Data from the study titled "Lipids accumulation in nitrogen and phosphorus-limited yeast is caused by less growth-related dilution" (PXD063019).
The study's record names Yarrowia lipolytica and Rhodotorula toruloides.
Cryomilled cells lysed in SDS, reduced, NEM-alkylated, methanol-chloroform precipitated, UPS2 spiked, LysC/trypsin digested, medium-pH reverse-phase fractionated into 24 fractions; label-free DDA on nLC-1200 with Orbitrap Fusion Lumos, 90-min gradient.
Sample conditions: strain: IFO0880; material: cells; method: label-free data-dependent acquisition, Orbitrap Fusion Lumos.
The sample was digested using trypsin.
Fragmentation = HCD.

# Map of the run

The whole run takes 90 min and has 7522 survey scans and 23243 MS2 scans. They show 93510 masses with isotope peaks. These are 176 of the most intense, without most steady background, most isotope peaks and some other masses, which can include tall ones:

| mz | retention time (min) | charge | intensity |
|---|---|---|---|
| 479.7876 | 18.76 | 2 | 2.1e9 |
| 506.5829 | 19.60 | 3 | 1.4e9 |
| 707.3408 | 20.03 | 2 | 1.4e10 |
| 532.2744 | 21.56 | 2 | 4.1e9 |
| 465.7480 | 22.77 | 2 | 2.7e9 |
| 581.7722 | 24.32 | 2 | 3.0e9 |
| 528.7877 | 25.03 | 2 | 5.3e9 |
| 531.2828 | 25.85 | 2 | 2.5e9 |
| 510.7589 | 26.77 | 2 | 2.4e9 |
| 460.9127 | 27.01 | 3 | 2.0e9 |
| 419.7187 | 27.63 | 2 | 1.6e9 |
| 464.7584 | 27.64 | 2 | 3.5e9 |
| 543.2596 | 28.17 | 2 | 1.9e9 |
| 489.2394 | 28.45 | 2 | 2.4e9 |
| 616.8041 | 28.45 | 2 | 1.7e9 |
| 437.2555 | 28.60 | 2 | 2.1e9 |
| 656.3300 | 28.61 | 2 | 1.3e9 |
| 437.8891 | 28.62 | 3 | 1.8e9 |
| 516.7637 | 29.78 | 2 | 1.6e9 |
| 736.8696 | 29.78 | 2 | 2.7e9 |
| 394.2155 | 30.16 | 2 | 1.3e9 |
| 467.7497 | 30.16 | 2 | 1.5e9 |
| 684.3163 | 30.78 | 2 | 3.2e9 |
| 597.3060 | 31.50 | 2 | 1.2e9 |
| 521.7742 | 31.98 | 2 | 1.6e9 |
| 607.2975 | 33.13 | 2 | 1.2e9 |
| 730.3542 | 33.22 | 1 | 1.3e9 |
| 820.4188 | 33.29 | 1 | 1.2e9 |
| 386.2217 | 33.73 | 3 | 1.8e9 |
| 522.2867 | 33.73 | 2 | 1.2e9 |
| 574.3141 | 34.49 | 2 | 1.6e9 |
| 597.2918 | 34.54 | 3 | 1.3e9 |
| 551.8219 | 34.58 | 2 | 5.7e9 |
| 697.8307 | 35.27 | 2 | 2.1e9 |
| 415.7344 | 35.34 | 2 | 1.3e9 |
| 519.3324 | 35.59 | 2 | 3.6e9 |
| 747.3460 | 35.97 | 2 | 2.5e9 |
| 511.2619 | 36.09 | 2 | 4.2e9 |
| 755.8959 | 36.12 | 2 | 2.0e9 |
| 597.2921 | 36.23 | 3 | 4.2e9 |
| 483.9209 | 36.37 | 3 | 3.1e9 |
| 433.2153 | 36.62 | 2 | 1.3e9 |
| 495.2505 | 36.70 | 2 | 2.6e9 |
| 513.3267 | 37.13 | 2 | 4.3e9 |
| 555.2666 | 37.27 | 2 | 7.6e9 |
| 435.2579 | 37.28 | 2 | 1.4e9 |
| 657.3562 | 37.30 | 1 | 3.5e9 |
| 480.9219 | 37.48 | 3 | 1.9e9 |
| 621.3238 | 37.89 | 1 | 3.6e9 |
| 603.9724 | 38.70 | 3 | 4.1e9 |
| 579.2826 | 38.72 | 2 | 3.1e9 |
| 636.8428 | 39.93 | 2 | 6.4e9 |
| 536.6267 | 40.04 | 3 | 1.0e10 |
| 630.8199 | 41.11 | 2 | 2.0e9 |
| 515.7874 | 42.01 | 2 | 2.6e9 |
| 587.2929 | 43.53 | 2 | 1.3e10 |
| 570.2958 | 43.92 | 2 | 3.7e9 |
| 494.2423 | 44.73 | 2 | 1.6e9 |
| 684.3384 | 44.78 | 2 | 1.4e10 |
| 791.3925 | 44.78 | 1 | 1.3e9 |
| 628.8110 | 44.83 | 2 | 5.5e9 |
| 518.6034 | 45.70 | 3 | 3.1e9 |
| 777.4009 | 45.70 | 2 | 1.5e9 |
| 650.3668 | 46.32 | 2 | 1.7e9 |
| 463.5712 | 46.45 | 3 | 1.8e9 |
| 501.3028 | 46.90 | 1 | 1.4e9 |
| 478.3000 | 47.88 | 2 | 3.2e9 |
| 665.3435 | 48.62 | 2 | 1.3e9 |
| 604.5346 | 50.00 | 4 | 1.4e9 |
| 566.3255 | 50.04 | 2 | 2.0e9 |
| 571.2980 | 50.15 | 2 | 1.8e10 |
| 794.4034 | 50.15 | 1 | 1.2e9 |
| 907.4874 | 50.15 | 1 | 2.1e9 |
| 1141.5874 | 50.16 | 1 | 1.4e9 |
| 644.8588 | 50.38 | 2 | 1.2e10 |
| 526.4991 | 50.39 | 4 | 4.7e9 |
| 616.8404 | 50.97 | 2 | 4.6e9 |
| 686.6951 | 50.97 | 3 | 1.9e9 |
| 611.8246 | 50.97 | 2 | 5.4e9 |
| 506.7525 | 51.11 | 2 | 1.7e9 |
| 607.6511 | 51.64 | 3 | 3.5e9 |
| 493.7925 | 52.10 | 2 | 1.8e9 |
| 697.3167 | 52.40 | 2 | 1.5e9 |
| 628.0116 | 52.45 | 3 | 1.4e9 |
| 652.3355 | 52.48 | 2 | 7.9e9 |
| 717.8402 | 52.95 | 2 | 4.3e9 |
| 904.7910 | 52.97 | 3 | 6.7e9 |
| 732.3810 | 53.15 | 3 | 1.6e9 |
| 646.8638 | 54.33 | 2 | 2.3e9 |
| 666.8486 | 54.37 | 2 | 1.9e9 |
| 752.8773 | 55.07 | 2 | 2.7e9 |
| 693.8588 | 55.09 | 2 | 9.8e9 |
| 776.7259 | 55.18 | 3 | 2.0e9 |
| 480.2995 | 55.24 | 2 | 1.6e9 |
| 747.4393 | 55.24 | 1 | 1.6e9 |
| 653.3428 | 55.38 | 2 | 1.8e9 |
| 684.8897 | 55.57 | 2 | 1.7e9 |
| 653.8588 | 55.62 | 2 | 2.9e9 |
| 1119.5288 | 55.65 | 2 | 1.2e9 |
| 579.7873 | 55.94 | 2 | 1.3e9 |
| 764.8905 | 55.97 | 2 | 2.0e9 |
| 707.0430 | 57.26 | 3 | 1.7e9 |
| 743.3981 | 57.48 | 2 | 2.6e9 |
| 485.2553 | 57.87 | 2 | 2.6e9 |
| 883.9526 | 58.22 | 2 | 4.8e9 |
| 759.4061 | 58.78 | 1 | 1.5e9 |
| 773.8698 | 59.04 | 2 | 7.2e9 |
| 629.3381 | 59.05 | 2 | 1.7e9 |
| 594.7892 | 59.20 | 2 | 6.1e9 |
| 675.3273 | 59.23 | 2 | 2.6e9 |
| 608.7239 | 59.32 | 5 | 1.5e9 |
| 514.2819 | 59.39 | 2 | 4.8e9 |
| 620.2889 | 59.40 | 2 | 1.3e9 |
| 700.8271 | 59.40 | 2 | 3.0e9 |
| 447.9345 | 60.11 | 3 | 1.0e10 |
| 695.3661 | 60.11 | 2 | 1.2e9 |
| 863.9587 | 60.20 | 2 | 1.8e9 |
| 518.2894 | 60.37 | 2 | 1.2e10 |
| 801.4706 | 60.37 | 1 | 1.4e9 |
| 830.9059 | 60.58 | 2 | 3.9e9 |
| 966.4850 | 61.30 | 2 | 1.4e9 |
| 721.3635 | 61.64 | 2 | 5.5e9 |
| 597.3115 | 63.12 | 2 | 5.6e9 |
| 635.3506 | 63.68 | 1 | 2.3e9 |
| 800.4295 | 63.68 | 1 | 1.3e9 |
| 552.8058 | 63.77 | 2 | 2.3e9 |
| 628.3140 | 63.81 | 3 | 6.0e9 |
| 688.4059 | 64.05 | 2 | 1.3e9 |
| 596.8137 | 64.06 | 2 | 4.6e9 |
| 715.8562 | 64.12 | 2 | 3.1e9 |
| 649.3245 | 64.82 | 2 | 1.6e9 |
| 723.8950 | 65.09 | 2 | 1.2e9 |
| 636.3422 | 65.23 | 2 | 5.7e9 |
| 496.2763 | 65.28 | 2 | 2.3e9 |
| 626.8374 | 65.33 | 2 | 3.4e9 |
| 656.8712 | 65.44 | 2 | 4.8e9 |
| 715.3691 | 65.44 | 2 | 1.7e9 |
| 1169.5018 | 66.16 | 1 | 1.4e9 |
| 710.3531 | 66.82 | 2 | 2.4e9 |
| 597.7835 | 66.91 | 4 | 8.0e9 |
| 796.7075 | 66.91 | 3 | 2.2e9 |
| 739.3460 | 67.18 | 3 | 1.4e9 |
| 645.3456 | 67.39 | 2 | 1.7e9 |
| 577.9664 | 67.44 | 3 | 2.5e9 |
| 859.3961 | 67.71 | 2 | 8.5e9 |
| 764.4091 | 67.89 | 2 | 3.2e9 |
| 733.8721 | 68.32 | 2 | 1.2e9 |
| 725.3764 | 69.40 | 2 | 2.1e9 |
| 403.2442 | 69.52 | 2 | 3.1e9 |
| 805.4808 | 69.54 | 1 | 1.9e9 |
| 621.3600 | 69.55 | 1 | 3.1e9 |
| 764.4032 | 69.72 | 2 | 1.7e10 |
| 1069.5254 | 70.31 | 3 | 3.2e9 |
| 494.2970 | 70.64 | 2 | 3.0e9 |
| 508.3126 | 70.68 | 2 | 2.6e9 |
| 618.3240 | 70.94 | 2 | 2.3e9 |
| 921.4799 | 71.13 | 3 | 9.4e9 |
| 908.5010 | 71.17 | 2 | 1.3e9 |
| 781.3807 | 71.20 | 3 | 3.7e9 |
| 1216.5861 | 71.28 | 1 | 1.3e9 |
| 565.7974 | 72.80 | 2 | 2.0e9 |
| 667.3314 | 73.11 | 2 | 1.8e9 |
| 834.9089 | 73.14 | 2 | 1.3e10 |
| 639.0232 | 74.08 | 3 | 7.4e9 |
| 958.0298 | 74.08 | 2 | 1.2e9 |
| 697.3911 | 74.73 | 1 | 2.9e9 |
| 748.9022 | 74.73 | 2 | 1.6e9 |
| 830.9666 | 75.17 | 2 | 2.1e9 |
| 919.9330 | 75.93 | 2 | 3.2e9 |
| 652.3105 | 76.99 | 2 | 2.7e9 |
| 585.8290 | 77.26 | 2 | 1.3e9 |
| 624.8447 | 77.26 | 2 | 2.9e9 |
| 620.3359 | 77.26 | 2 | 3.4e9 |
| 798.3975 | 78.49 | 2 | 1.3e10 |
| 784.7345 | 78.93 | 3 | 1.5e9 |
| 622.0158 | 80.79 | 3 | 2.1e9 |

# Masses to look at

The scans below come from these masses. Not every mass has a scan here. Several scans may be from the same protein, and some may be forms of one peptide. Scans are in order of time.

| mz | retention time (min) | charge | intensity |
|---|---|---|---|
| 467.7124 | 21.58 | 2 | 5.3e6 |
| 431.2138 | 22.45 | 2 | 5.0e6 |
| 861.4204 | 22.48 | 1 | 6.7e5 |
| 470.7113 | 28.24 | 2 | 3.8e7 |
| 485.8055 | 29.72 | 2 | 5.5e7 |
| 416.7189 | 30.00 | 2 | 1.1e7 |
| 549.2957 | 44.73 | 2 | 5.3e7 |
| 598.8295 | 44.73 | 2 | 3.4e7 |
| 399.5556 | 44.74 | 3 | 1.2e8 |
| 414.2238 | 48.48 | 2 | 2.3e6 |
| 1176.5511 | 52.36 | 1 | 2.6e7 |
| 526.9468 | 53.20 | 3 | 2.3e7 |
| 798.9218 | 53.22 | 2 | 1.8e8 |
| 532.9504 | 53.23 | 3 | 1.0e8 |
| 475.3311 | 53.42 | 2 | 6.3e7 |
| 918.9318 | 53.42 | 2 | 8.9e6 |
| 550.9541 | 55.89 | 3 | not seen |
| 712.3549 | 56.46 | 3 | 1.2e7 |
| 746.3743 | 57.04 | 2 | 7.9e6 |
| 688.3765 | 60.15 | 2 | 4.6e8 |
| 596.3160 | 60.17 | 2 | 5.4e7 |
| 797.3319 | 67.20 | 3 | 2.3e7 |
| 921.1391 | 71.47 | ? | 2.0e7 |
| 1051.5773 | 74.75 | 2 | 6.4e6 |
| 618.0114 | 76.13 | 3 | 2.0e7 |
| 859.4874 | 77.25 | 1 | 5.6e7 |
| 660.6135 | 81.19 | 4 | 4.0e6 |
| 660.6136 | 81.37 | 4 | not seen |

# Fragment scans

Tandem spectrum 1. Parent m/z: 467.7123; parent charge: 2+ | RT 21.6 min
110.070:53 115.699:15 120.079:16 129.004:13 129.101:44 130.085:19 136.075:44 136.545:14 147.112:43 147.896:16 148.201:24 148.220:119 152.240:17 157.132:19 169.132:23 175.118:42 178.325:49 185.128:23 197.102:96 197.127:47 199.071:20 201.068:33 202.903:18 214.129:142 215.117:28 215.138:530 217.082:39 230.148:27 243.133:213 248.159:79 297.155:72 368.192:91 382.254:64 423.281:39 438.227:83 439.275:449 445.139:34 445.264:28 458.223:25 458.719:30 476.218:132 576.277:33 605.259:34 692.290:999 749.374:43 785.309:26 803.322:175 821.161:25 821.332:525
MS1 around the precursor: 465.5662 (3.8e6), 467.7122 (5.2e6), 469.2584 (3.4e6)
Assignment: LESEC(+125.05)TK, 99%
From: BY PROTMAP: gi|472581983|gb|EMS19691.1| actin cortical patch component Lsb4 [Rhodosporidium toruloides NP11] gi|647395032|emb|CDR36268.1| RHTO0S01e17920g1_1 [Rhodosporidium toruloides] (FGENESH: predicted gene_1.811, A0A0K3C8Z5)
Peak assignments: 692.29 = y5; 215.14 = a2; 821.33 = y6; 243.13 = b2; 803.32 = y6-H2O; 476.22 = y3; 248.16 = y2; 129.10 = y1-H2O; 147.11 = y1; 217.08 = internal-ES; 605.26 = y4; 445.14 = internal-SEC(+125.05); 230.15 = y2-H2O; 199.07 = internal-ES-H2O; 130.09 = y1-NH3

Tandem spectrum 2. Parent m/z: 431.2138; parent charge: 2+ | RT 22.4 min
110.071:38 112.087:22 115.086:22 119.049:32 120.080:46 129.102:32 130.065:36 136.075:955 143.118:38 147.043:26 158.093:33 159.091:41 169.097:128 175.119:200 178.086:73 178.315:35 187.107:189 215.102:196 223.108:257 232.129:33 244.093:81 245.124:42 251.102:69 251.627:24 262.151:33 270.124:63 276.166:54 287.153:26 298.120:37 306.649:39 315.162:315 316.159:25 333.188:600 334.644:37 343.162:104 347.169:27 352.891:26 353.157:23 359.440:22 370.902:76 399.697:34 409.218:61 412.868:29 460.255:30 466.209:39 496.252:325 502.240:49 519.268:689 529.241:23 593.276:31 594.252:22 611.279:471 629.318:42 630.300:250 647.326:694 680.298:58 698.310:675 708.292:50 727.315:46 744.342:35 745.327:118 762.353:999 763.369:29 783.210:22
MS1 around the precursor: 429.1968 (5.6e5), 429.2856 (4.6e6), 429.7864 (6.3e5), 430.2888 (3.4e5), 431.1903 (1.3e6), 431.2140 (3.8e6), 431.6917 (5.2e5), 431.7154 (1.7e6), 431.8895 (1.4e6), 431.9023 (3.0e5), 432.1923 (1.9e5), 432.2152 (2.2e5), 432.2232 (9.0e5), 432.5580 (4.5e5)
Assignment: VDQWGTR, 99%
From: ATP-dependent 6-phosphofructokinase (RHTO0S_03e10418g, A0A061AT57)
Peak assignments: 762.35 = y6; 647.33 = y5; 519.27 = y4; 333.19 = y3; 630.30 = y5-NH3; 175.12 = y1; 215.10 = b2; 187.11 = a2; 745.33 = y6-NH3; 343.16 = b3; 244.09 = internal-DQ; 276.17 = y2; 502.24 = y4-NH3; 629.32 = y5-H2O; 159.09 = immonium W; 744.34 = y6-H2O; 158.09 = y1-NH3; 316.16 = y3-NH3; 251.63 = y4-NH3(2+); 529.24 = b4; 112.09 = immonium R-NH3
Likely also present: YSDSFSR, charge 2, m/z 431.19; its peaks: 251.10 = b2; 262.15 = y2; 409.22 = y3; 496.25 = y4; 611.28 = y5; 698.31 = y6

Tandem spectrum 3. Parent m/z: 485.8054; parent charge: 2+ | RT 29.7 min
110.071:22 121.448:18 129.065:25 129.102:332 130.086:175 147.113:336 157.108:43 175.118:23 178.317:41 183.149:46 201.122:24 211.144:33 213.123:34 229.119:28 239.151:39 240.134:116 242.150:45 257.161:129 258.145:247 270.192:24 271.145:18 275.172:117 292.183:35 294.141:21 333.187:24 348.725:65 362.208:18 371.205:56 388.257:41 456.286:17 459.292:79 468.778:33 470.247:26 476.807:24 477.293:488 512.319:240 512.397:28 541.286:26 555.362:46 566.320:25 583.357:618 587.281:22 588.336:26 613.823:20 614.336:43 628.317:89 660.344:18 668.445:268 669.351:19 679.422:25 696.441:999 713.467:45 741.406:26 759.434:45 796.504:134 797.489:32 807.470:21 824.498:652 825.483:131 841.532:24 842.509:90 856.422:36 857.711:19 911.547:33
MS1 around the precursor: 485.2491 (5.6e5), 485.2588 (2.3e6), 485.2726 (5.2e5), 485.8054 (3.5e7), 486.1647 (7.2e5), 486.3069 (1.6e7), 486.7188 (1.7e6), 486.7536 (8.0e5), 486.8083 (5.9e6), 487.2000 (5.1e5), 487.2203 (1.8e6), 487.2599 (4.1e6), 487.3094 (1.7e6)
Assignment: RIIEALQK, 99%
From: cysteine synthase (FGENESH: predicted gene_3.315, A0A0K3CAU2)
Peak assignments: 696.44 = b6; 824.50 = b7; 583.36 = b5; 477.29 = p-NH3(2+); 147.11 = y1; 129.10 = y1-H2O; 668.45 = a6; 258.15 = y2-NH3; 512.32 = b4; 130.09 = y1-NH3; 796.50 = a7; 257.16 = y2-H2O; 275.17 = y2; 459.29 = y4; 348.73 = b6(2+); 555.36 = a5; 242.15 = internal-LQ; 388.26 = y3; 292.18 = b5(2+); 588.34 = y5; 270.19 = b2; 807.47 = b7-NH3

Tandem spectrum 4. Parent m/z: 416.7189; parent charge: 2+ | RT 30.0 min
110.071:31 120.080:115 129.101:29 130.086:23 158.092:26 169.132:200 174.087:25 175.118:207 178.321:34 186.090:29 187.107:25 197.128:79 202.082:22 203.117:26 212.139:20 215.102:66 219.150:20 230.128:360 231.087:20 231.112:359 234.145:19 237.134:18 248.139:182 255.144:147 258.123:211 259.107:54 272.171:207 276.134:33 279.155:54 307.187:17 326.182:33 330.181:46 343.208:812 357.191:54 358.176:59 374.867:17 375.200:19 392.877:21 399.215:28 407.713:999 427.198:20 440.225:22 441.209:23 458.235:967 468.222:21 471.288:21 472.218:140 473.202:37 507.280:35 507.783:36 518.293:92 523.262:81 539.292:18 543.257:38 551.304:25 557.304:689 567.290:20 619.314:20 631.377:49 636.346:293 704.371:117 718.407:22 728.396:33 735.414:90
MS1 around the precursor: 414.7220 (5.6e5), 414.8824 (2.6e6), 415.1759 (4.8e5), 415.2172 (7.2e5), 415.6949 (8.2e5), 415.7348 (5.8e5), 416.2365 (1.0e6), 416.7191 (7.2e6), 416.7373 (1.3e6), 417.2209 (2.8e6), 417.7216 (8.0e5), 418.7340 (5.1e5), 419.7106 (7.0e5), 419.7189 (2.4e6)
Assignment: QFVDAPR, 99%
From: BY PROTMAP: gi|472582150|gb|EMS19846.1| Phox-like domain-containing protein [Rhodosporidium toruloides NP11] gi|647399748|emb|CDR44739.1| RHTO0S09e08174g1_1 [Rhodosporidium toruloides] (FGENESH: predicted gene_11.6, A0A0K3CJ04)
Peak assignments: 407.71 = p-H2O(2+); 458.24 = y4; 343.21 = y3; 557.30 = y5; 258.12 = b2-H2O; 175.12 = y1; 272.17 = y2; 248.14 = a2; 255.14 = y2-NH3; 472.22 = b4-H2O; 704.37 = y6; 120.08 = immonium F; 215.10 = internal-VD; 358.18 = b3-NH3; 259.11 = b2-NH3; 357.19 = b3-H2O; 279.16 = y5(2+); 543.26 = b5-H2O; 473.20 = b4-NH3; 276.13 = b2; 326.18 = y3-NH3; 158.09 = y1-NH3; 187.11 = internal-VD-CO; 441.21 = y4-NH3; 440.23 = y4-H2O; 375.20 = b3; 539.29 = y5-H2O

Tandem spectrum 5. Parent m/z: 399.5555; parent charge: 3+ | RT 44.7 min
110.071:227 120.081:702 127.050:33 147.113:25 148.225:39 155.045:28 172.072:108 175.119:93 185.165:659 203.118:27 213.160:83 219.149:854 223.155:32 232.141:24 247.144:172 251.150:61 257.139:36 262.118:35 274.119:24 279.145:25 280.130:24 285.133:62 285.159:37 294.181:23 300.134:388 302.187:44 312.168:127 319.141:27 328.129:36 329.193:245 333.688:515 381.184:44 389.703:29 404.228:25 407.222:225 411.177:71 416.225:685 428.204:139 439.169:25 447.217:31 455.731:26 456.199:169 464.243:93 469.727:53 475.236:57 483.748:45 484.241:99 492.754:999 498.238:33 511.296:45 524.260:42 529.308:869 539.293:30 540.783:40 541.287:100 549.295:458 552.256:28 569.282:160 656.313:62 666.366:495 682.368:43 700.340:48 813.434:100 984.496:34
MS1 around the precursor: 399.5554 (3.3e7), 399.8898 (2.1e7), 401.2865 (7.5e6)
Assignment: VIGNFHLSPGR, 99%
From: Cell cycle checkpoint protein rad17 (Rt10032_c14g5241, A0A511KNX7)
Peak assignments: 492.75 = y9(2+); 529.31 = y5; 120.08 = immonium F; 416.23 = y4; 185.17 = a2; 333.69 = y6(2+); 666.37 = y6; 549.30 = y10(2+); 329.19 = y3; 110.07 = immonium H; 407.22 = y7(2+); 456.20 = internal-GNFH; 312.17 = y3-NH3; 172.07 = internal-GN; 813.43 = y7; 484.24 = y9-NH3(2+); 464.24 = y8(2+); 175.12 = y1; 213.16 = b2; 285.13 = internal-FH; 251.15 = internal-HL; 511.30 = y5-H2O; 483.75 = y9-H2O(2+); 540.78 = y10-NH3(2+); 257.14 = internal-FH-CO; 262.12 = internal-NF; 984.50 = y9; 223.16 = internal-HL-CO; 319.14 = internal-GNF; 455.73 = y8-NH3(2+); 232.14 = y2

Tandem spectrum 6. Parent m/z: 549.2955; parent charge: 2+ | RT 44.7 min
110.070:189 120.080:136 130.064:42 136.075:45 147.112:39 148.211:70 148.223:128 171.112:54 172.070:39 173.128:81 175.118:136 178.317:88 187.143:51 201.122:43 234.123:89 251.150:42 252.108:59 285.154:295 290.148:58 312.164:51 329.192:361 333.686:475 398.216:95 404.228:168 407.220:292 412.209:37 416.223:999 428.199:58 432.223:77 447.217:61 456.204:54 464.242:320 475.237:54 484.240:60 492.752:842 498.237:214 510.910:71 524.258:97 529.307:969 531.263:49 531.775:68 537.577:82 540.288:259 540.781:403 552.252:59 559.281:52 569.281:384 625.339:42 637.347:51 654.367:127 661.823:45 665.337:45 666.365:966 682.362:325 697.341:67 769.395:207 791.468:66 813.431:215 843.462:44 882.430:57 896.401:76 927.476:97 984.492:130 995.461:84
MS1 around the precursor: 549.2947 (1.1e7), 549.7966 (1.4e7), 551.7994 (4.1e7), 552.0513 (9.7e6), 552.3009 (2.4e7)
Compared with scan 5, the neutral mass is about 99.07 Da lighter. The two peak together, so the shorter may have broken off the longer in the ion source. Shared peaks include scan 5's y5, y6, y6(2+), y7, y7(2+), y8(2+), y9 and y9(2+).
Assignment: IGNFHLSPGR, 99%
From: Cell cycle checkpoint protein rad17 (Rt10032_c14g5241, A0A511KNX7)
Peak assignments: 416.22 = y4; 529.31 = y5; 666.37 = y6; 492.75 = y9(2+); 333.69 = y6(2+); 540.78 = p-NH3(2+); 569.28 = b5; 329.19 = y3; 682.36 = b6; 464.24 = y8(2+); 285.15 = b3; 407.22 = y7(2+); 540.29 = p-H2O(2+); 813.43 = y7; 769.40 = b7; 110.07 = immonium H; 404.23 = a4; 120.08 = immonium F; 175.12 = y1; 984.49 = y9; 654.37 = a6; 927.48 = y8; 398.22 = y4-H2O; 173.13 = internal-LS-CO; 432.22 = b4; 484.24 = y9-NH3(2+); 552.25 = b5-NH3; 171.11 = b2; 312.16 = y3-NH3; 665.34 = b6-NH3; 201.12 = internal-LS; 251.15 = internal-HL; 172.07 = internal-GN

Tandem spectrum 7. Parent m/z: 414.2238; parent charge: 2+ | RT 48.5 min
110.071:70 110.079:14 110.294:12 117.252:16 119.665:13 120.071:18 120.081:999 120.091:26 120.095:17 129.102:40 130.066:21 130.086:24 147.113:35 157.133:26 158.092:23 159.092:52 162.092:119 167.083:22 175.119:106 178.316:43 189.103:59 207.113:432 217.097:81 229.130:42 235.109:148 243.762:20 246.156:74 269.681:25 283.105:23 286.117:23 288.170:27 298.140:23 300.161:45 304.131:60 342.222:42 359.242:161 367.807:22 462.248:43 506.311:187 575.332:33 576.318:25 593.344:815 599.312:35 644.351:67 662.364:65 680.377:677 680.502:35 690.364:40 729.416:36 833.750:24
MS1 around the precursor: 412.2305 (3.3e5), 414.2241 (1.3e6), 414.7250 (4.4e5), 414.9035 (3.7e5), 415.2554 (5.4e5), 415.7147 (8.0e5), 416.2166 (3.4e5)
Assignment: FSSFLAR, 99%
From: Cell cycle checkpoint protein rad17 (Rt10032_c14g5241, A0A511KNX7)
Peak assignments: 120.08 = immonium F; 593.34 = y5; 680.38 = y6; 207.11 = a2; 506.31 = y4; 359.24 = y3; 235.11 = b2; 175.12 = y1; 217.10 = b2-H2O; 246.16 = y2; 662.36 = y6-H2O; 304.13 = b3-H2O; 229.13 = y2-NH3; 575.33 = y5-H2O; 288.17 = y5-H2O(2+); 576.32 = y5-NH3; 158.09 = y1-NH3

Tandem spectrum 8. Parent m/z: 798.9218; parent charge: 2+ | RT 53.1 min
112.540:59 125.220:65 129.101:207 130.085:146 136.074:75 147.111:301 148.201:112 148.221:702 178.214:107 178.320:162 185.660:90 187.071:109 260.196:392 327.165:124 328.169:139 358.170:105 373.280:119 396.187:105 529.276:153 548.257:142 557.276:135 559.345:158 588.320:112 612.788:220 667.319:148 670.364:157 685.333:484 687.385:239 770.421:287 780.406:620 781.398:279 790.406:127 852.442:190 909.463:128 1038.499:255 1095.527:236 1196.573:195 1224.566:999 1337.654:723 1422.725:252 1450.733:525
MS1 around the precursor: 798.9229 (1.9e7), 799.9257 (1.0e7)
Assignment: RGGFVATYGEGELLK, 99%
From: ATP-dependent 6-phosphofructokinase (RHTO0S_03e10418g, A0A061AT57)
Peak assignments: 1224.57 = b12; 1337.65 = b13; 1450.73 = b14; 260.20 = y2; 147.11 = y1; 1038.50 = b10; 1422.73 = y14-H2O; 1095.53 = b11; 612.79 = b12(2+); 129.10 = y1-H2O; 1196.57 = a12; 852.44 = b8; 559.35 = y5; 670.36 = y6-H2O; 130.09 = y1-NH3; 548.26 = b11(2+); 909.46 = b9; 790.41 = p-NH3(2+); 373.28 = y3; 588.32 = b6; 187.07 = internal-GE; 136.07 = immonium Y

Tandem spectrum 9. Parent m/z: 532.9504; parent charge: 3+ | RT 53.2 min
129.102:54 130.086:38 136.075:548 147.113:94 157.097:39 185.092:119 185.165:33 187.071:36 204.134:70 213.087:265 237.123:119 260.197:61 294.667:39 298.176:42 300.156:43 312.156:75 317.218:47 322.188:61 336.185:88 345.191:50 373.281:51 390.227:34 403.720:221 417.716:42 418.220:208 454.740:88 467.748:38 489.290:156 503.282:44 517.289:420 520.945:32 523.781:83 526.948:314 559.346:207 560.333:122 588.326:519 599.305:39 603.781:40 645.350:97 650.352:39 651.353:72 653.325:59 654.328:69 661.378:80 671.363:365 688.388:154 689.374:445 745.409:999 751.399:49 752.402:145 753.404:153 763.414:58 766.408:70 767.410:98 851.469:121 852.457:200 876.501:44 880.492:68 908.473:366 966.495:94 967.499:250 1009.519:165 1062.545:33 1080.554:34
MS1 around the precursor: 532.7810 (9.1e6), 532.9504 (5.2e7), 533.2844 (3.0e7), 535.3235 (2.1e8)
Same neutral mass as scan 8, at another charge and at about the same time. The peaks in common include that scan's b6, y1, y2, y3 and y5.
Assignment: RGGFVATYGEGELLK, 99%
From: ATP-dependent 6-phosphofructokinase (RHTO0S_03e10418g, A0A061AT57)
Peak assignments: 745.41 = y7; 136.08 = immonium Y; 588.33 = b6; 689.37 = b7; 517.29 = b5; 908.47 = y8; 671.36 = b7-H2O; 526.95 = p-H2O(3+); 418.22 = b4; 559.35 = y5; 1009.52 = y9; 489.29 = a5; 688.39 = y6; 560.33 = a6; 147.11 = y1; 336.19 = b7-H2O(2+); 454.74 = y8(2+); 661.38 = a7; 260.20 = y2; 129.10 = y1-H2O; 373.28 = y3; 345.19 = b7(2+); 300.16 = internal-GEL; 417.72 = b8-H2O(2+); 603.78 = b12-H2O(2+); 294.67 = b6(2+); 130.09 = y1-NH3; 187.07 = internal-GE; 1080.55 = y10; 390.23 = a4; 1062.55 = y10-H2O

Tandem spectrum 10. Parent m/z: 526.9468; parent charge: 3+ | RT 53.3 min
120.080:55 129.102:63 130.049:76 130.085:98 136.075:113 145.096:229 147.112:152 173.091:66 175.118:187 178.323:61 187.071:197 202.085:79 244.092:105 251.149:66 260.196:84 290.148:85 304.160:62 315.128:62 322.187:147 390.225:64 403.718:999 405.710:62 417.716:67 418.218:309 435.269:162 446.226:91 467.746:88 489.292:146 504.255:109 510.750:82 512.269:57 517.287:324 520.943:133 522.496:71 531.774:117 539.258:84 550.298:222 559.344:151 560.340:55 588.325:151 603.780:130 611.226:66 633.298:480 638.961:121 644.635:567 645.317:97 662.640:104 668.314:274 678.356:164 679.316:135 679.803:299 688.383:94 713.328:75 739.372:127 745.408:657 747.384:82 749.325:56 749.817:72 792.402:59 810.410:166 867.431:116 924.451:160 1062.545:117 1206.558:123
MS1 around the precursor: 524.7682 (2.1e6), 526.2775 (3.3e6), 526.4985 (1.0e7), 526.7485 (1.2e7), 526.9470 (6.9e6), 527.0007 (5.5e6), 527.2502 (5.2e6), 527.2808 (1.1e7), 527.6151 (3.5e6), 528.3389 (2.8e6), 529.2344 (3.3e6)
Against scan 8, this peptide measures about 18.01 Da lighter. The peaks in common include that scan's b6, y1, y2 and y5. Shifted by that mass, divided by the ion's charge: that scan's b11(2+) to 539.26, b12 to 1206.56, b12(2+) to 603.78.
Assignment: RGGFVAT(-18.01)YGEGELLK, 90%
From: ATP-dependent 6-phosphofructokinase (RHTO0S_03e10418g, A0A061AT57)
Peak assignments: 745.41 = y7; 517.29 = b5; 418.22 = b4; 147.11 = y1; 559.34 = y5; 588.33 = b6; 489.29 = a5; 520.94 = p-H2O(3+); 603.78 = b12(2+); 1206.56 = b12; 1062.55 = y10; 531.77 = y10(2+); 136.08 = immonium Y; 244.09 = internal-GEG; 130.09 = y1-NH3; 688.38 = y6; 446.23 = b9(2+); 260.20 = y2; 539.26 = b11(2+); 510.75 = b10(2+); 417.72 = b8(2+); 390.23 = a4; 129.10 = y1-H2O; 120.08 = immonium F

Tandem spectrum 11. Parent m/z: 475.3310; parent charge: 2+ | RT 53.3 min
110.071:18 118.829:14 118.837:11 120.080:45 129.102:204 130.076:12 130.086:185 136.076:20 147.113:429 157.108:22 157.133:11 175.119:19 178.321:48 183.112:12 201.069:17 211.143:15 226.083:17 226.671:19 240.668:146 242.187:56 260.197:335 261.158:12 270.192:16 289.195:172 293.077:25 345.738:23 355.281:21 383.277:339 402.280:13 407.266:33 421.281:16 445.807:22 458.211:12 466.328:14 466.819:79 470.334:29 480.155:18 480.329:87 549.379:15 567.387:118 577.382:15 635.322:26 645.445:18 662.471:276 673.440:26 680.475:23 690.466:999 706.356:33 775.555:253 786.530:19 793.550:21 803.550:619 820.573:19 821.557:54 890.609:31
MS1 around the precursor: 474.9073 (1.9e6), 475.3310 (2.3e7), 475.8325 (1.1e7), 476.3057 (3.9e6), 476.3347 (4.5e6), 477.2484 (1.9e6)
Assignment: RILPPLLK, 90%
From: Acyl-CoA dehydrogenase/oxidase, N-terminal and middle domain-containing protein (AAT19DRAFT_12086, A0A2T0AF97)
Peak assignments: 690.47 = b6; 803.55 = b7; 147.11 = y1; 383.28 = b3; 260.20 = y2; 662.47 = a6; 775.56 = a7; 129.10 = y1-H2O; 130.09 = y1-NH3; 289.20 = b5(2+); 240.67 = b4(2+); 567.39 = y5; 480.33 = b4; 466.82 = p-NH3(2+); 242.19 = y2-H2O; 470.33 = y4; 673.44 = b6-NH3; 345.74 = b6(2+); 680.48 = y6; 793.55 = y7; 355.28 = a3; 786.53 = b7-NH3; 270.19 = b2; 421.28 = internal-ILPP; 211.14 = internal-LP; 577.38 = b5; 466.33 = p-H2O(2+); 402.28 = b7(2+)

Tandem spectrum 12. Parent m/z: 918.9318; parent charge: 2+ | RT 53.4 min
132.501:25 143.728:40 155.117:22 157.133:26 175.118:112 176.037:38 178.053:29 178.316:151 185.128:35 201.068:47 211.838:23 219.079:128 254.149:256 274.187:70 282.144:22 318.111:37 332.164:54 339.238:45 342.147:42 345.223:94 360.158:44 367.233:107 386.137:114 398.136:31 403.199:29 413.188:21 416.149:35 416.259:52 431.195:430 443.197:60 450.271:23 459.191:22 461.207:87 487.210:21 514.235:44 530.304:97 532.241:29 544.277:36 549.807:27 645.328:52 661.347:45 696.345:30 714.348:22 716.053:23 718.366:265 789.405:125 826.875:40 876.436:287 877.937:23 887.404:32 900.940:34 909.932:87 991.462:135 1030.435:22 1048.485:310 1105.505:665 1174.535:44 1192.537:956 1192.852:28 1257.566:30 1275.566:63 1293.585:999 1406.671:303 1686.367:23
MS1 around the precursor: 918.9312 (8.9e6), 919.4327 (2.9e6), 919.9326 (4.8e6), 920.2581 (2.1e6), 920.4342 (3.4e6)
Assignment: LAC(+125.05)LTSGGDSAGM(+15.99)NAAVR isolated at M+2, 70%
From: ATP-dependent 6-phosphofructokinase (RHTO0S_03e10418g, A0A061AT57), if the peptide is right
Peak assignments: 175.12 = y1; 530.30 = y5; 345.22 = y3; 274.19 = y2; 416.26 = y4; 185.13 = b2; 696.35 = b6-H2O; 157.13 = a2; 1030.44 = b10; 714.35 = b6; 413.19 = b3

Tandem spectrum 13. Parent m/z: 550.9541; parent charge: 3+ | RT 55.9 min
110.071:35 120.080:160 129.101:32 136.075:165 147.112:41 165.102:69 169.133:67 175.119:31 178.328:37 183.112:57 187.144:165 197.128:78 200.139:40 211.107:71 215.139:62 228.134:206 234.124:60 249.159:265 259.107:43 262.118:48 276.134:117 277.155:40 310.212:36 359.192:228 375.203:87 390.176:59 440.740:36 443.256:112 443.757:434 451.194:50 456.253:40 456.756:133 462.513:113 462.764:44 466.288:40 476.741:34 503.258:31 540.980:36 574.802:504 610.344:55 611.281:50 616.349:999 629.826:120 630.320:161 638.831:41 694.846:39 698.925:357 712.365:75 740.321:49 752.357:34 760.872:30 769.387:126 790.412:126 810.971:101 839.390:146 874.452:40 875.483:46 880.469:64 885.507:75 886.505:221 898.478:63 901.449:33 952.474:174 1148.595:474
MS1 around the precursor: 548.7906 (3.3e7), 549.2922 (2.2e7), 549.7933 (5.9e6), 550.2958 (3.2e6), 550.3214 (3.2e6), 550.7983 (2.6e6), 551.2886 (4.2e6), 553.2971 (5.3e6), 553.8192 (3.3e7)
Assignment: INFQPVIVEHDPDK, 99%
From: BY PROTMAP: gi|342321613|gb|EGU13546.1| Cys/Met metabolism pyridoxal-phosphate-dependent enzyme [Rhodotorula glutinis ATCC 204091] (FGENESH: predicted gene_8.111, A0A0K3CIT8)
Peak assignments: 574.80 = y10(2+); 1148.60 = y10; 359.19 = y3; 228.13 = b2; 952.47 = y8; 630.32 = y11-NH3(2+); 120.08 = immonium F; 839.39 = y7; 769.39 = y13(2+); 629.83 = y11-H2O(2+); 375.20 = b3; 712.37 = y12(2+); 211.11 = b2-NH3; 390.18 = internal-NFQ; 611.28 = y5; 740.32 = y6; 147.11 = y1; 638.83 = y11(2+); 200.14 = a2; 310.21 = internal-PVI; 110.07 = immonium H; 476.74 = y8(2+); 129.10 = y1-H2O; 503.26 = b4; 760.87 = y13-NH3(2+)

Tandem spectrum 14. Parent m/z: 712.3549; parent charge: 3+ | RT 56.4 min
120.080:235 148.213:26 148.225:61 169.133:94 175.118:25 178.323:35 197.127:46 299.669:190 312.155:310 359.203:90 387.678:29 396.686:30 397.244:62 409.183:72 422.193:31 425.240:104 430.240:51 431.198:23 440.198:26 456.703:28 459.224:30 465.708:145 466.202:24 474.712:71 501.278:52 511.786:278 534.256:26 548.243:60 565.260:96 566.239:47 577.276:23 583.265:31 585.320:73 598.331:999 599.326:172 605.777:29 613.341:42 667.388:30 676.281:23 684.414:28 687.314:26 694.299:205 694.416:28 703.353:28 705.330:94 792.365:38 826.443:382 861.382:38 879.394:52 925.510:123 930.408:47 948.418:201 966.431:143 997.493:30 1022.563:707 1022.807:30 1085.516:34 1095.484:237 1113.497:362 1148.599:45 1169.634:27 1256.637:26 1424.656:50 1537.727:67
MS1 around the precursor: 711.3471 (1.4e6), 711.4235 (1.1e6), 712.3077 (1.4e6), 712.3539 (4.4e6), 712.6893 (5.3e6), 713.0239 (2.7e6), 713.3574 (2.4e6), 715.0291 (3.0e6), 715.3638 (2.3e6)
Assignment: AAHEPAQSSSFPVDLPAAPSR, 99%
From: BY PROTMAP: gi|342321239|gb|EGU13173.1| Proteophosphoglycan ppg4 [Rhodotorula glutinis ATCC 204091] (FGENESH: predicted gene_9.483, A0A0K3CQ34)
Peak assignments: 598.33 = y6; 1022.56 = y10; 826.44 = y8; 1113.50 = b11; 312.16 = internal-PVD; 511.79 = y10(2+); 1095.48 = b11-H2O; 120.08 = immonium F; 948.42 = b10-H2O; 299.67 = y6(2+); 966.43 = b10; 925.51 = y9; 425.24 = internal-PVDL; 705.33 = b7; 169.13 = internal-PV-CO; 359.20 = y3; 585.32 = y11(2+); 409.18 = b4; 474.71 = b10-H2O(2+); 1537.73 = b15; 548.24 = b11-H2O(2+); 879.39 = b9; 501.28 = y5; 430.24 = y4; 1424.66 = b14; 197.13 = internal-PV; 792.37 = b8; 861.38 = b9-H2O; 459.22 = internal-FPVD; 396.69 = b8(2+); 605.78 = b12(2+); 387.68 = b8-H2O(2+); 1169.63 = y11; 687.31 = b7-H2O; 440.20 = b9(2+); 175.12 = y1; 577.28 = b6; 431.20 = b9-H2O(2+)

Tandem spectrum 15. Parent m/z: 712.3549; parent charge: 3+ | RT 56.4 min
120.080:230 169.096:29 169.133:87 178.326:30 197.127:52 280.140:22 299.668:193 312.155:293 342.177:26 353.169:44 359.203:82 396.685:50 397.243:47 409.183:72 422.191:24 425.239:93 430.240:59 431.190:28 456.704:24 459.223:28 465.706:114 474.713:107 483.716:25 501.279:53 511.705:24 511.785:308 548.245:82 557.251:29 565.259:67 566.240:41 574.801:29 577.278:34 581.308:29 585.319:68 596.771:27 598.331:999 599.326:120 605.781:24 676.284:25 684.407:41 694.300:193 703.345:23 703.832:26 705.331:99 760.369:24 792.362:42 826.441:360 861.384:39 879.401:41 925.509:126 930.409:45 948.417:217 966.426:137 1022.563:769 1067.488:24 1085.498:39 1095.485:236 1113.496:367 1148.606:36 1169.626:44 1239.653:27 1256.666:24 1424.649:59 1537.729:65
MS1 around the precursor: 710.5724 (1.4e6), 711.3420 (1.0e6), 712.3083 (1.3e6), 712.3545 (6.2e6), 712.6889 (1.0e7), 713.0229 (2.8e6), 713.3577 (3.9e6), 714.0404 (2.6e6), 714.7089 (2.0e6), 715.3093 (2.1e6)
The same precursor as scan 14 and at about the same time. Recurring here: scan 14's y6, y6(2+), y8, y9, y10, y10(2+), y11 and y11(2+).
Assignment: AAHEPAQSSSFPVDLPAAPSR, 99%
From: BY PROTMAP: gi|342321239|gb|EGU13173.1| Proteophosphoglycan ppg4 [Rhodotorula glutinis ATCC 204091] (FGENESH: predicted gene_9.483, A0A0K3CQ34)
Peak assignments: 598.33 = y6; 1022.56 = y10; 1113.50 = b11; 826.44 = y8; 511.79 = y10(2+); 312.16 = internal-PVD; 1095.49 = b11-H2O; 120.08 = immonium F; 948.42 = b10-H2O; 299.67 = y6(2+); 966.43 = b10; 925.51 = y9; 474.71 = b10-H2O(2+); 705.33 = b7; 425.24 = internal-PVDL; 169.13 = internal-PV-CO; 548.25 = b11-H2O(2+); 359.20 = y3; 409.18 = b4; 585.32 = y11(2+); 1537.73 = b15; 1424.65 = b14; 430.24 = y4; 501.28 = y5; 197.13 = internal-PV; 396.69 = b8(2+); 1169.63 = y11; 353.17 = b7(2+); 792.36 = b8; 879.40 = b9; 1085.50 = a11; 861.38 = b9-H2O; 577.28 = b6; 169.10 = internal-PA; 581.31 = y6-NH3; 557.25 = b11(2+); 459.22 = internal-FPVD; 596.77 = b12-H2O(2+); 342.18 = y3-NH3; 483.72 = b10(2+); 760.37 = b15-H2O(2+); 605.78 = b12(2+); 1256.67 = y12; 280.14 = b3

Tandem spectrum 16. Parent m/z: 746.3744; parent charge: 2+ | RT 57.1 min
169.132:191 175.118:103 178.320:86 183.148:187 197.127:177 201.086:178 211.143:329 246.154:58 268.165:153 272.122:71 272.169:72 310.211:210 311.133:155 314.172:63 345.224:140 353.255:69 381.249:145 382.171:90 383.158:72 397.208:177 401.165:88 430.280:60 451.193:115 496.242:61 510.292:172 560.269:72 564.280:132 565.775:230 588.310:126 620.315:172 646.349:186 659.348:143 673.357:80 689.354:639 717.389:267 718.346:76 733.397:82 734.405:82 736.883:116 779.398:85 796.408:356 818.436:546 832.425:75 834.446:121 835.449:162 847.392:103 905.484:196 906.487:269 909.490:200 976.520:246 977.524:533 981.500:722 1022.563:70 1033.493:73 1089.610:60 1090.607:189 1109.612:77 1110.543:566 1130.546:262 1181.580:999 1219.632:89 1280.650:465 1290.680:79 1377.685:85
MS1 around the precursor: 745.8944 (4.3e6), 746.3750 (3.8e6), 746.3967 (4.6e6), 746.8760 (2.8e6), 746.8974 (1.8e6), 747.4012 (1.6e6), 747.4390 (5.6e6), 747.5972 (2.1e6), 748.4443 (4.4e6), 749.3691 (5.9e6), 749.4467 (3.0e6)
Assignment: FTLPSVEGGEAGTAR, 70%
From: BY PROTMAP: gi|342321239|gb|EGU13173.1| Proteophosphoglycan ppg4 [Rhodotorula glutinis ATCC 204091] (FGENESH: predicted gene_9.483, A0A0K3CQ34), if the peptide is right
Peak assignments: 1130.55 = y12; 565.78 = y12(2+); 847.39 = y9; 175.12 = y1; 718.35 = y8; 1033.49 = y11; 246.15 = y2
Likely also present: EAAELAATLGQYPR, charge 2, m/z 745.39; its peaks: 201.09 = b2; 272.12 = b3; 272.17 = y2; 401.17 = b4; 620.32 = y5; 733.40 = y6; 834.45 = y7; 905.48 = y8; 976.52 = y9; 1089.61 = y10

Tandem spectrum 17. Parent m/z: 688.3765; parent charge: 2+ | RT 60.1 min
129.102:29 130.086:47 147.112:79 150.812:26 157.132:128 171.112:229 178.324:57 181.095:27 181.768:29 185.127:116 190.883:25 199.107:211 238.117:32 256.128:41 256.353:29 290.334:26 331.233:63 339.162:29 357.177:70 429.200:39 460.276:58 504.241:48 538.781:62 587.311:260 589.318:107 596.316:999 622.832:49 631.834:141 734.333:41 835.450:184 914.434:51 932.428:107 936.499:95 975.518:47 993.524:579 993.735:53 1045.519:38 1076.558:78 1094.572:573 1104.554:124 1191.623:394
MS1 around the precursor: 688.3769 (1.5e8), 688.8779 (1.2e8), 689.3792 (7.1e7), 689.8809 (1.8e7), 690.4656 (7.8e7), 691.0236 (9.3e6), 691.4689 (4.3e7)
Assignment: IAPTGTFVEEAIK, 99%
From: Cell cycle checkpoint protein rad17 (Rt10032_c14g5241, A0A511KNX7)
Peak assignments: 596.32 = y11(2+); 993.52 = y9; 1094.57 = y10; 1191.62 = y11; 587.31 = y11-H2O(2+); 171.11 = internal-PT-CO; 199.11 = internal-PT; 835.45 = y7; 631.83 = y12(2+); 157.13 = a2; 185.13 = b2; 589.32 = y5; 936.50 = y8; 147.11 = y1; 1076.56 = y10-H2O; 357.18 = internal-PTGT; 331.23 = y3; 538.78 = y10-H2O(2+); 460.28 = y4; 622.83 = y12-H2O(2+); 504.24 = internal-PTGTF; 130.09 = y1-NH3; 975.52 = y9-H2O; 256.13 = internal-PTG; 429.20 = internal-VEEA; 1045.52 = b10; 238.12 = internal-PTG-H2O; 129.10 = y1-H2O; 181.10 = internal-PT-H2O

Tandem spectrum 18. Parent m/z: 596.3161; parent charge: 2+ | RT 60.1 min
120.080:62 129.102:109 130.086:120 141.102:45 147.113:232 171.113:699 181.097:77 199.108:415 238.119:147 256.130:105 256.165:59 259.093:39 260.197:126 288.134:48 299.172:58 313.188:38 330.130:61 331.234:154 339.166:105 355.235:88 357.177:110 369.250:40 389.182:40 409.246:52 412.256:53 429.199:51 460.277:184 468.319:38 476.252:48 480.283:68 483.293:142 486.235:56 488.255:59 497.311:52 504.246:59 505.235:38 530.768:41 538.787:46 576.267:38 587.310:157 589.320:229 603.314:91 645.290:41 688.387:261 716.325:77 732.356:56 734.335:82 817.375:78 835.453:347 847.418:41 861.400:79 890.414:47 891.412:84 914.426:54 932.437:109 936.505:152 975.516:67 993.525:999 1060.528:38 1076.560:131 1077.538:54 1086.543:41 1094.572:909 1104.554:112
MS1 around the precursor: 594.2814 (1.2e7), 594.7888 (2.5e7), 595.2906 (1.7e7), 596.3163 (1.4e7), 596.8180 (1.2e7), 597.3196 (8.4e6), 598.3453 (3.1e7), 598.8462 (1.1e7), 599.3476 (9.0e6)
Against scan 17, this peptide measures about 184.12 Da lighter. The two peak together, so the shorter may have broken off the longer in the ion source. Recurring here: scan 17's y1, y3, y4, y5, y7, y8, y9 and y10. Moved by the same mass: that scan's b10 to 861.40 (b8 here).
Assignment: PTGTFVEEAIK, 99%
From: Cell cycle checkpoint protein rad17 (Rt10032_c14g5241, A0A511KNX7)
Peak assignments: 993.53 = y9; 1094.57 = y10; 171.11 = a2; 199.11 = b2; 835.45 = y7; 688.39 = y6; 147.11 = y1; 589.32 = y5; 460.28 = y4; 587.31 = p-H2O(2+); 331.23 = y3; 936.51 = y8; 238.12 = b3-H2O; 1076.56 = y10-H2O; 260.20 = y2; 130.09 = y1-NH3; 357.18 = b4; 129.10 = y1-H2O; 932.44 = b9; 339.17 = b4-H2O; 256.13 = b3; 603.31 = b6; 861.40 = b8; 181.10 = b2-H2O; 975.52 = y9-H2O; 120.08 = immonium F; 330.13 = internal-EEA; 504.25 = b5; 732.36 = b7; 486.24 = b5-H2O; 914.43 = b9-H2O; 1077.54 = y10-NH3; 429.20 = internal-VEEA; 476.25 = a5; 538.79 = y10-H2O(2+); 259.09 = internal-EE

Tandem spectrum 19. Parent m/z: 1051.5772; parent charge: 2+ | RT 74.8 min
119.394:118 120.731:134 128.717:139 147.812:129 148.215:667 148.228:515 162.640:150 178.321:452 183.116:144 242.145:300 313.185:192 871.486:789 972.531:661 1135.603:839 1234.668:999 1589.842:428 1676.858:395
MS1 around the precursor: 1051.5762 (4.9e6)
Assignment: LGALASGANIVYTPENGITLK, 85%
From: ATP-dependent 6-phosphofructokinase (RHTO0S_03e10418g, A0A061AT57)
Peak assignments: 1234.67 = y11; 1135.60 = y10; 871.49 = y8; 972.53 = y9; 1589.84 = y15; 1676.86 = y16; 242.15 = b3; 313.19 = internal-GALA

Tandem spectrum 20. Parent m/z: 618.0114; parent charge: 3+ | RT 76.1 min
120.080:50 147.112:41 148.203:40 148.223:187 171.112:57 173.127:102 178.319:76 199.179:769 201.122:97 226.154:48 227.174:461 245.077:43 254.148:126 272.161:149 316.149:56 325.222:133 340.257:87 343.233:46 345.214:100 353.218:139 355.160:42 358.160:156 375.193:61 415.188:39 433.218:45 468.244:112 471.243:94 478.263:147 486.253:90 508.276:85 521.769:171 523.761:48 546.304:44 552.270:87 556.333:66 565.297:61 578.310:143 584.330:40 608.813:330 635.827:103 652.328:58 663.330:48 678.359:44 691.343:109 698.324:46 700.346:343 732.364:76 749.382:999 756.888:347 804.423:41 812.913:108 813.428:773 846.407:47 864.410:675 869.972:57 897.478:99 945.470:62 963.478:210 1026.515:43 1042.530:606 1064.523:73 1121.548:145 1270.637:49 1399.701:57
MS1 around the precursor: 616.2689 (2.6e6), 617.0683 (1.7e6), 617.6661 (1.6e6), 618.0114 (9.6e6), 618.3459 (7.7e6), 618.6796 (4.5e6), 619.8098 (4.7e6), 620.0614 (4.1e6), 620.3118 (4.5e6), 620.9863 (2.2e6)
Assignment: LILLEDLPNVSHYPTK, 98%
From: Cell cycle checkpoint protein rad17 (Rt10032_c14g5241, A0A511KNX7)
Peak assignments: 813.43 = y14(2+); 199.18 = a2; 1042.53 = y9; 227.17 = b2; 756.89 = y13(2+); 700.35 = y12(2+); 521.77 = y9(2+); 358.16 = internal-LED; 578.31 = y10(2+); 691.34 = y12-H2O(2+); 635.83 = y11(2+); 345.21 = y3; 471.24 = internal-LLED; 340.26 = b3; 508.28 = y4; 732.36 = y6; 945.47 = y8; 869.97 = y15(2+); 1399.70 = y12; 1270.64 = y11; 698.32 = internal-PNVSHY; 245.08 = internal-ED; 804.42 = y14-H2O(2+); 147.11 = y1

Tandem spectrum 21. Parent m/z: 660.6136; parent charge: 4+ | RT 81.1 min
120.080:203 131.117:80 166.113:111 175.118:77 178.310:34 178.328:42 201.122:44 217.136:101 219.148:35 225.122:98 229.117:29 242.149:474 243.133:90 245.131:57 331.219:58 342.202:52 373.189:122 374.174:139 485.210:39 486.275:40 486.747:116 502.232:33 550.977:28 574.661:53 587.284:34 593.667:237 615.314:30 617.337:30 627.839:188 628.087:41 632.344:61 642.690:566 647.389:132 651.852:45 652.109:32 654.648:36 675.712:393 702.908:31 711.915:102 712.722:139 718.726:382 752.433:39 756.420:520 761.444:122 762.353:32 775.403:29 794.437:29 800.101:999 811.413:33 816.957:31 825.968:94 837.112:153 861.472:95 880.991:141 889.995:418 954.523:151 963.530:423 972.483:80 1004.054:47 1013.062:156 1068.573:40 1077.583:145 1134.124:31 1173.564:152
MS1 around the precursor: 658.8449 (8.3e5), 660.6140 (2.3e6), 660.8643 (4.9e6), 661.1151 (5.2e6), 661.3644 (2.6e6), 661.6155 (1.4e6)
Assignment: IQMLEVFGAEVEPVRPVSIVDRR, 99%
From: cysteine synthase (FGENESH: predicted gene_3.315, A0A0K3CAU2)
Peak assignments: 800.10 = y21(3+); 642.69 = y17(3+); 756.42 = y20(3+); 242.15 = b2; 963.53 = y17(2+); 890.00 = y16(2+); 675.71 = y18(3+); 718.73 = y19(3+); 593.67 = y16(3+); 120.08 = immonium F; 1013.06 = y18(2+); 954.52 = y17-H2O(2+); 1077.58 = y19(2+); 880.99 = y16-H2O(2+); 374.17 = internal-MLE; 647.39 = y11(2+); 373.19 = b3; 761.44 = y13(2+); 166.11 = y2(2+); 711.92 = y12(2+); 217.14 = internal-ML-CO; 225.12 = b2-NH3; 825.97 = y14(2+); 243.13 = internal-LE; 972.48 = b9-NH3; 175.12 = y1; 632.34 = y22(4+); 331.22 = y2; 245.13 = internal-ML; 574.66 = y15(3+); 342.20 = internal-LEV; 1004.05 = y18-H2O(2+); 201.12 = internal-SI; 486.28 = b4; 1068.57 = y19-H2O(2+); 752.43 = y13-H2O(2+); 502.23 = internal-QMLE; 816.96 = y14-H2O(2+); 702.91 = y12-H2O(2+); 1134.12 = y20(2+); 615.31 = b5; 229.12 = internal-EV; 550.98 = y14(3+)

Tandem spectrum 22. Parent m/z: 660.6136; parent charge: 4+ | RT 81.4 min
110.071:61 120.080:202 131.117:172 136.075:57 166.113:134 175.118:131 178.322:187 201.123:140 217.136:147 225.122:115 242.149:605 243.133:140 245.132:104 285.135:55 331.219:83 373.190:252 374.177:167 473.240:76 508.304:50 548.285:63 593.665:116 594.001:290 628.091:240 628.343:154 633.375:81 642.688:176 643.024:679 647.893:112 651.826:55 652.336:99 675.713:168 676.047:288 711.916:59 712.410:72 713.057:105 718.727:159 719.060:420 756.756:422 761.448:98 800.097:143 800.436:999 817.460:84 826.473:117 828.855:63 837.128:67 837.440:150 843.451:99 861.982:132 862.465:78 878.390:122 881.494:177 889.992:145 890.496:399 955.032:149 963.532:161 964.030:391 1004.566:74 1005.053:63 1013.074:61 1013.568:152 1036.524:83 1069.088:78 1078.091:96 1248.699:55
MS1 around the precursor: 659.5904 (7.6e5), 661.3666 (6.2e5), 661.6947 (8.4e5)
The same precursor as scan 21 and at about the same time. Shared peaks include scan 21's y16(2+), y16(3+), y17(2+), y17(3+), y18(2+), y18(3+), y19(3+) and y21(3+).
Assignment: IQMLEVFGAEVEPVRPVSIVDRR, 90%
From: cysteine synthase (FGENESH: predicted gene_3.315, A0A0K3CAU2)
Peak assignments: 242.15 = b2; 676.05 = y18(3+) 13C; 373.19 = b3; 120.08 = immonium F; 881.49 = y16-NH3(2+); 642.69 = y17(3+); 675.71 = y18(3+); 963.53 = y17(2+); 718.73 = y19(3+); 889.99 = y16(2+); 800.10 = y21(3+); 166.11 = y2(2+); 175.12 = y1; 593.67 = y16(3+); 225.12 = b2-NH3; 843.45 = b7-H2O; 761.45 = y13(2+); 817.46 = y14-NH3(2+); 331.22 = y2; 1069.09 = y19-NH3(2+); 473.24 = internal-MLEV; 1004.57 = y18-NH3(2+); 1013.07 = y18(2+); 711.92 = y12(2+)

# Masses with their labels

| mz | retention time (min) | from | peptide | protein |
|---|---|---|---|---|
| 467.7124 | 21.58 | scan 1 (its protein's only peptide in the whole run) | LESEC(+125.05)TK | BY PROTMAP: gi|472581983|gb|EMS19691.1| actin cortical patch component Lsb4 [Rhodosporidium toruloides NP11] gi|647395032|emb|CDR36268.1| RHTO0S01e17920g1_1 [Rhodosporidium toruloides] (A0A0K3C8Z5) (rests on one peptide) |
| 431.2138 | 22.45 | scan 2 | VDQWGTR | ATP-dependent 6-phosphofructokinase (A0A061AT57) |
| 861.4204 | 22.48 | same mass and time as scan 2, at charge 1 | VDQWGTR | ATP-dependent 6-phosphofructokinase (A0A061AT57) |
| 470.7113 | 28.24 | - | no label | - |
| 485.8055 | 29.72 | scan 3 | RIIEALQK | cysteine synthase (A0A0K3CAU2) |
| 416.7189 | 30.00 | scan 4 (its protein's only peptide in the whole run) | QFVDAPR | BY PROTMAP: gi|472582150|gb|EMS19846.1| Phox-like domain-containing protein [Rhodosporidium toruloides NP11] gi|647399748|emb|CDR44739.1| RHTO0S09e08174g1_1 [Rhodosporidium toruloides] (A0A0K3CJ04) (rests on one peptide) |
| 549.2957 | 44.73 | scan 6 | IGNFHLSPGR | Cell cycle checkpoint protein rad17 (A0A511KNX7) |
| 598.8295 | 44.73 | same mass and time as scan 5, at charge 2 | VIGNFHLSPGR | Cell cycle checkpoint protein rad17 (A0A511KNX7) |
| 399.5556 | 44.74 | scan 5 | VIGNFHLSPGR | Cell cycle checkpoint protein rad17 (A0A511KNX7) |
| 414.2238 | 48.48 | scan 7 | FSSFLAR | Cell cycle checkpoint protein rad17 (A0A511KNX7) |
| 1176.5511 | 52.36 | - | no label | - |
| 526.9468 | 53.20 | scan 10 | RGGFVAT(-18.01)YGEGELLK | ATP-dependent 6-phosphofructokinase (A0A061AT57) |
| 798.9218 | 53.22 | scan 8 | RGGFVATYGEGELLK | ATP-dependent 6-phosphofructokinase (A0A061AT57) |
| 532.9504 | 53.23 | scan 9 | RGGFVATYGEGELLK | ATP-dependent 6-phosphofructokinase (A0A061AT57) |
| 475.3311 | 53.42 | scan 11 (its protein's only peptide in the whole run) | RILPPLLK | Acyl-CoA dehydrogenase/oxidase, N-terminal and middle domain-containing protein (A0A2T0AF97) (rests on one peptide) |
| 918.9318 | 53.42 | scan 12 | LAC(+125.05)LTSGGDSAGM(+15.99)NAAVR isolated at M+2 (uncertain) | ATP-dependent 6-phosphofructokinase (A0A061AT57), if the peptide is right |
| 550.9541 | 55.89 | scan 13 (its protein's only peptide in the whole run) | INFQPVIVEHDPDK | BY PROTMAP: gi|342321613|gb|EGU13546.1| Cys/Met metabolism pyridoxal-phosphate-dependent enzyme [Rhodotorula glutinis ATCC 204091] (A0A0K3CIT8) (rests on one peptide) |
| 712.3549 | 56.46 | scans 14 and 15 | AAHEPAQSSSFPVDLPAAPSR | BY PROTMAP: gi|342321239|gb|EGU13173.1| Proteophosphoglycan ppg4 [Rhodotorula glutinis ATCC 204091] (A0A0K3CQ34) |
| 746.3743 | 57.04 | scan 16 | FTLPSVEGGEAGTAR (uncertain) | BY PROTMAP: gi|342321239|gb|EGU13173.1| Proteophosphoglycan ppg4 [Rhodotorula glutinis ATCC 204091] (A0A0K3CQ34), if the peptide is right |
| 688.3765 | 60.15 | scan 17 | IAPTGTFVEEAIK | Cell cycle checkpoint protein rad17 (A0A511KNX7) |
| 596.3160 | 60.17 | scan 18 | PTGTFVEEAIK | Cell cycle checkpoint protein rad17 (A0A511KNX7) |
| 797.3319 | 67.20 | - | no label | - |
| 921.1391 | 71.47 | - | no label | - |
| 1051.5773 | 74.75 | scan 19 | LGALASGANIVYTPENGITLK | ATP-dependent 6-phosphofructokinase (A0A061AT57) |
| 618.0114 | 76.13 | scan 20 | LILLEDLPNVSHYPTK | Cell cycle checkpoint protein rad17 (A0A511KNX7) |
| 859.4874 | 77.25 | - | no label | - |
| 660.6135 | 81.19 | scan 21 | IQMLEVFGAEVEPVRPVSIVDRR | cysteine synthase (A0A0K3CAU2) |
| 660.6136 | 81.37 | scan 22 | IQMLEVFGAEVEPVRPVSIVDRR | cysteine synthase (A0A0K3CAU2) |

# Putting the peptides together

- Scans 2, 8, 9, 10 and 19: 3 peptides of ATP-dependent 6-phosphofructokinase (RHTO0S_03e10418g, A0A061AT57). These scans cover residues 132-146, 553-559 and 680-700 of its 871 residues. Scan 12 may belong here too.
- Scans 3, 21 and 22: 2 peptides of cysteine synthase (FGENESH: predicted gene_3.315, A0A0K3CAU2). These scans cover residues 118-125 and 606-628 of its 970 residues.
- Scans 5, 6, 7, 17, 18 and 20: 6 peptides of Cell cycle checkpoint protein rad17 (Rt10032_c14g5241, A0A511KNX7). These scans cover residues 108-120, 212-222, 698-704 and 743-758 of its 1252 residues.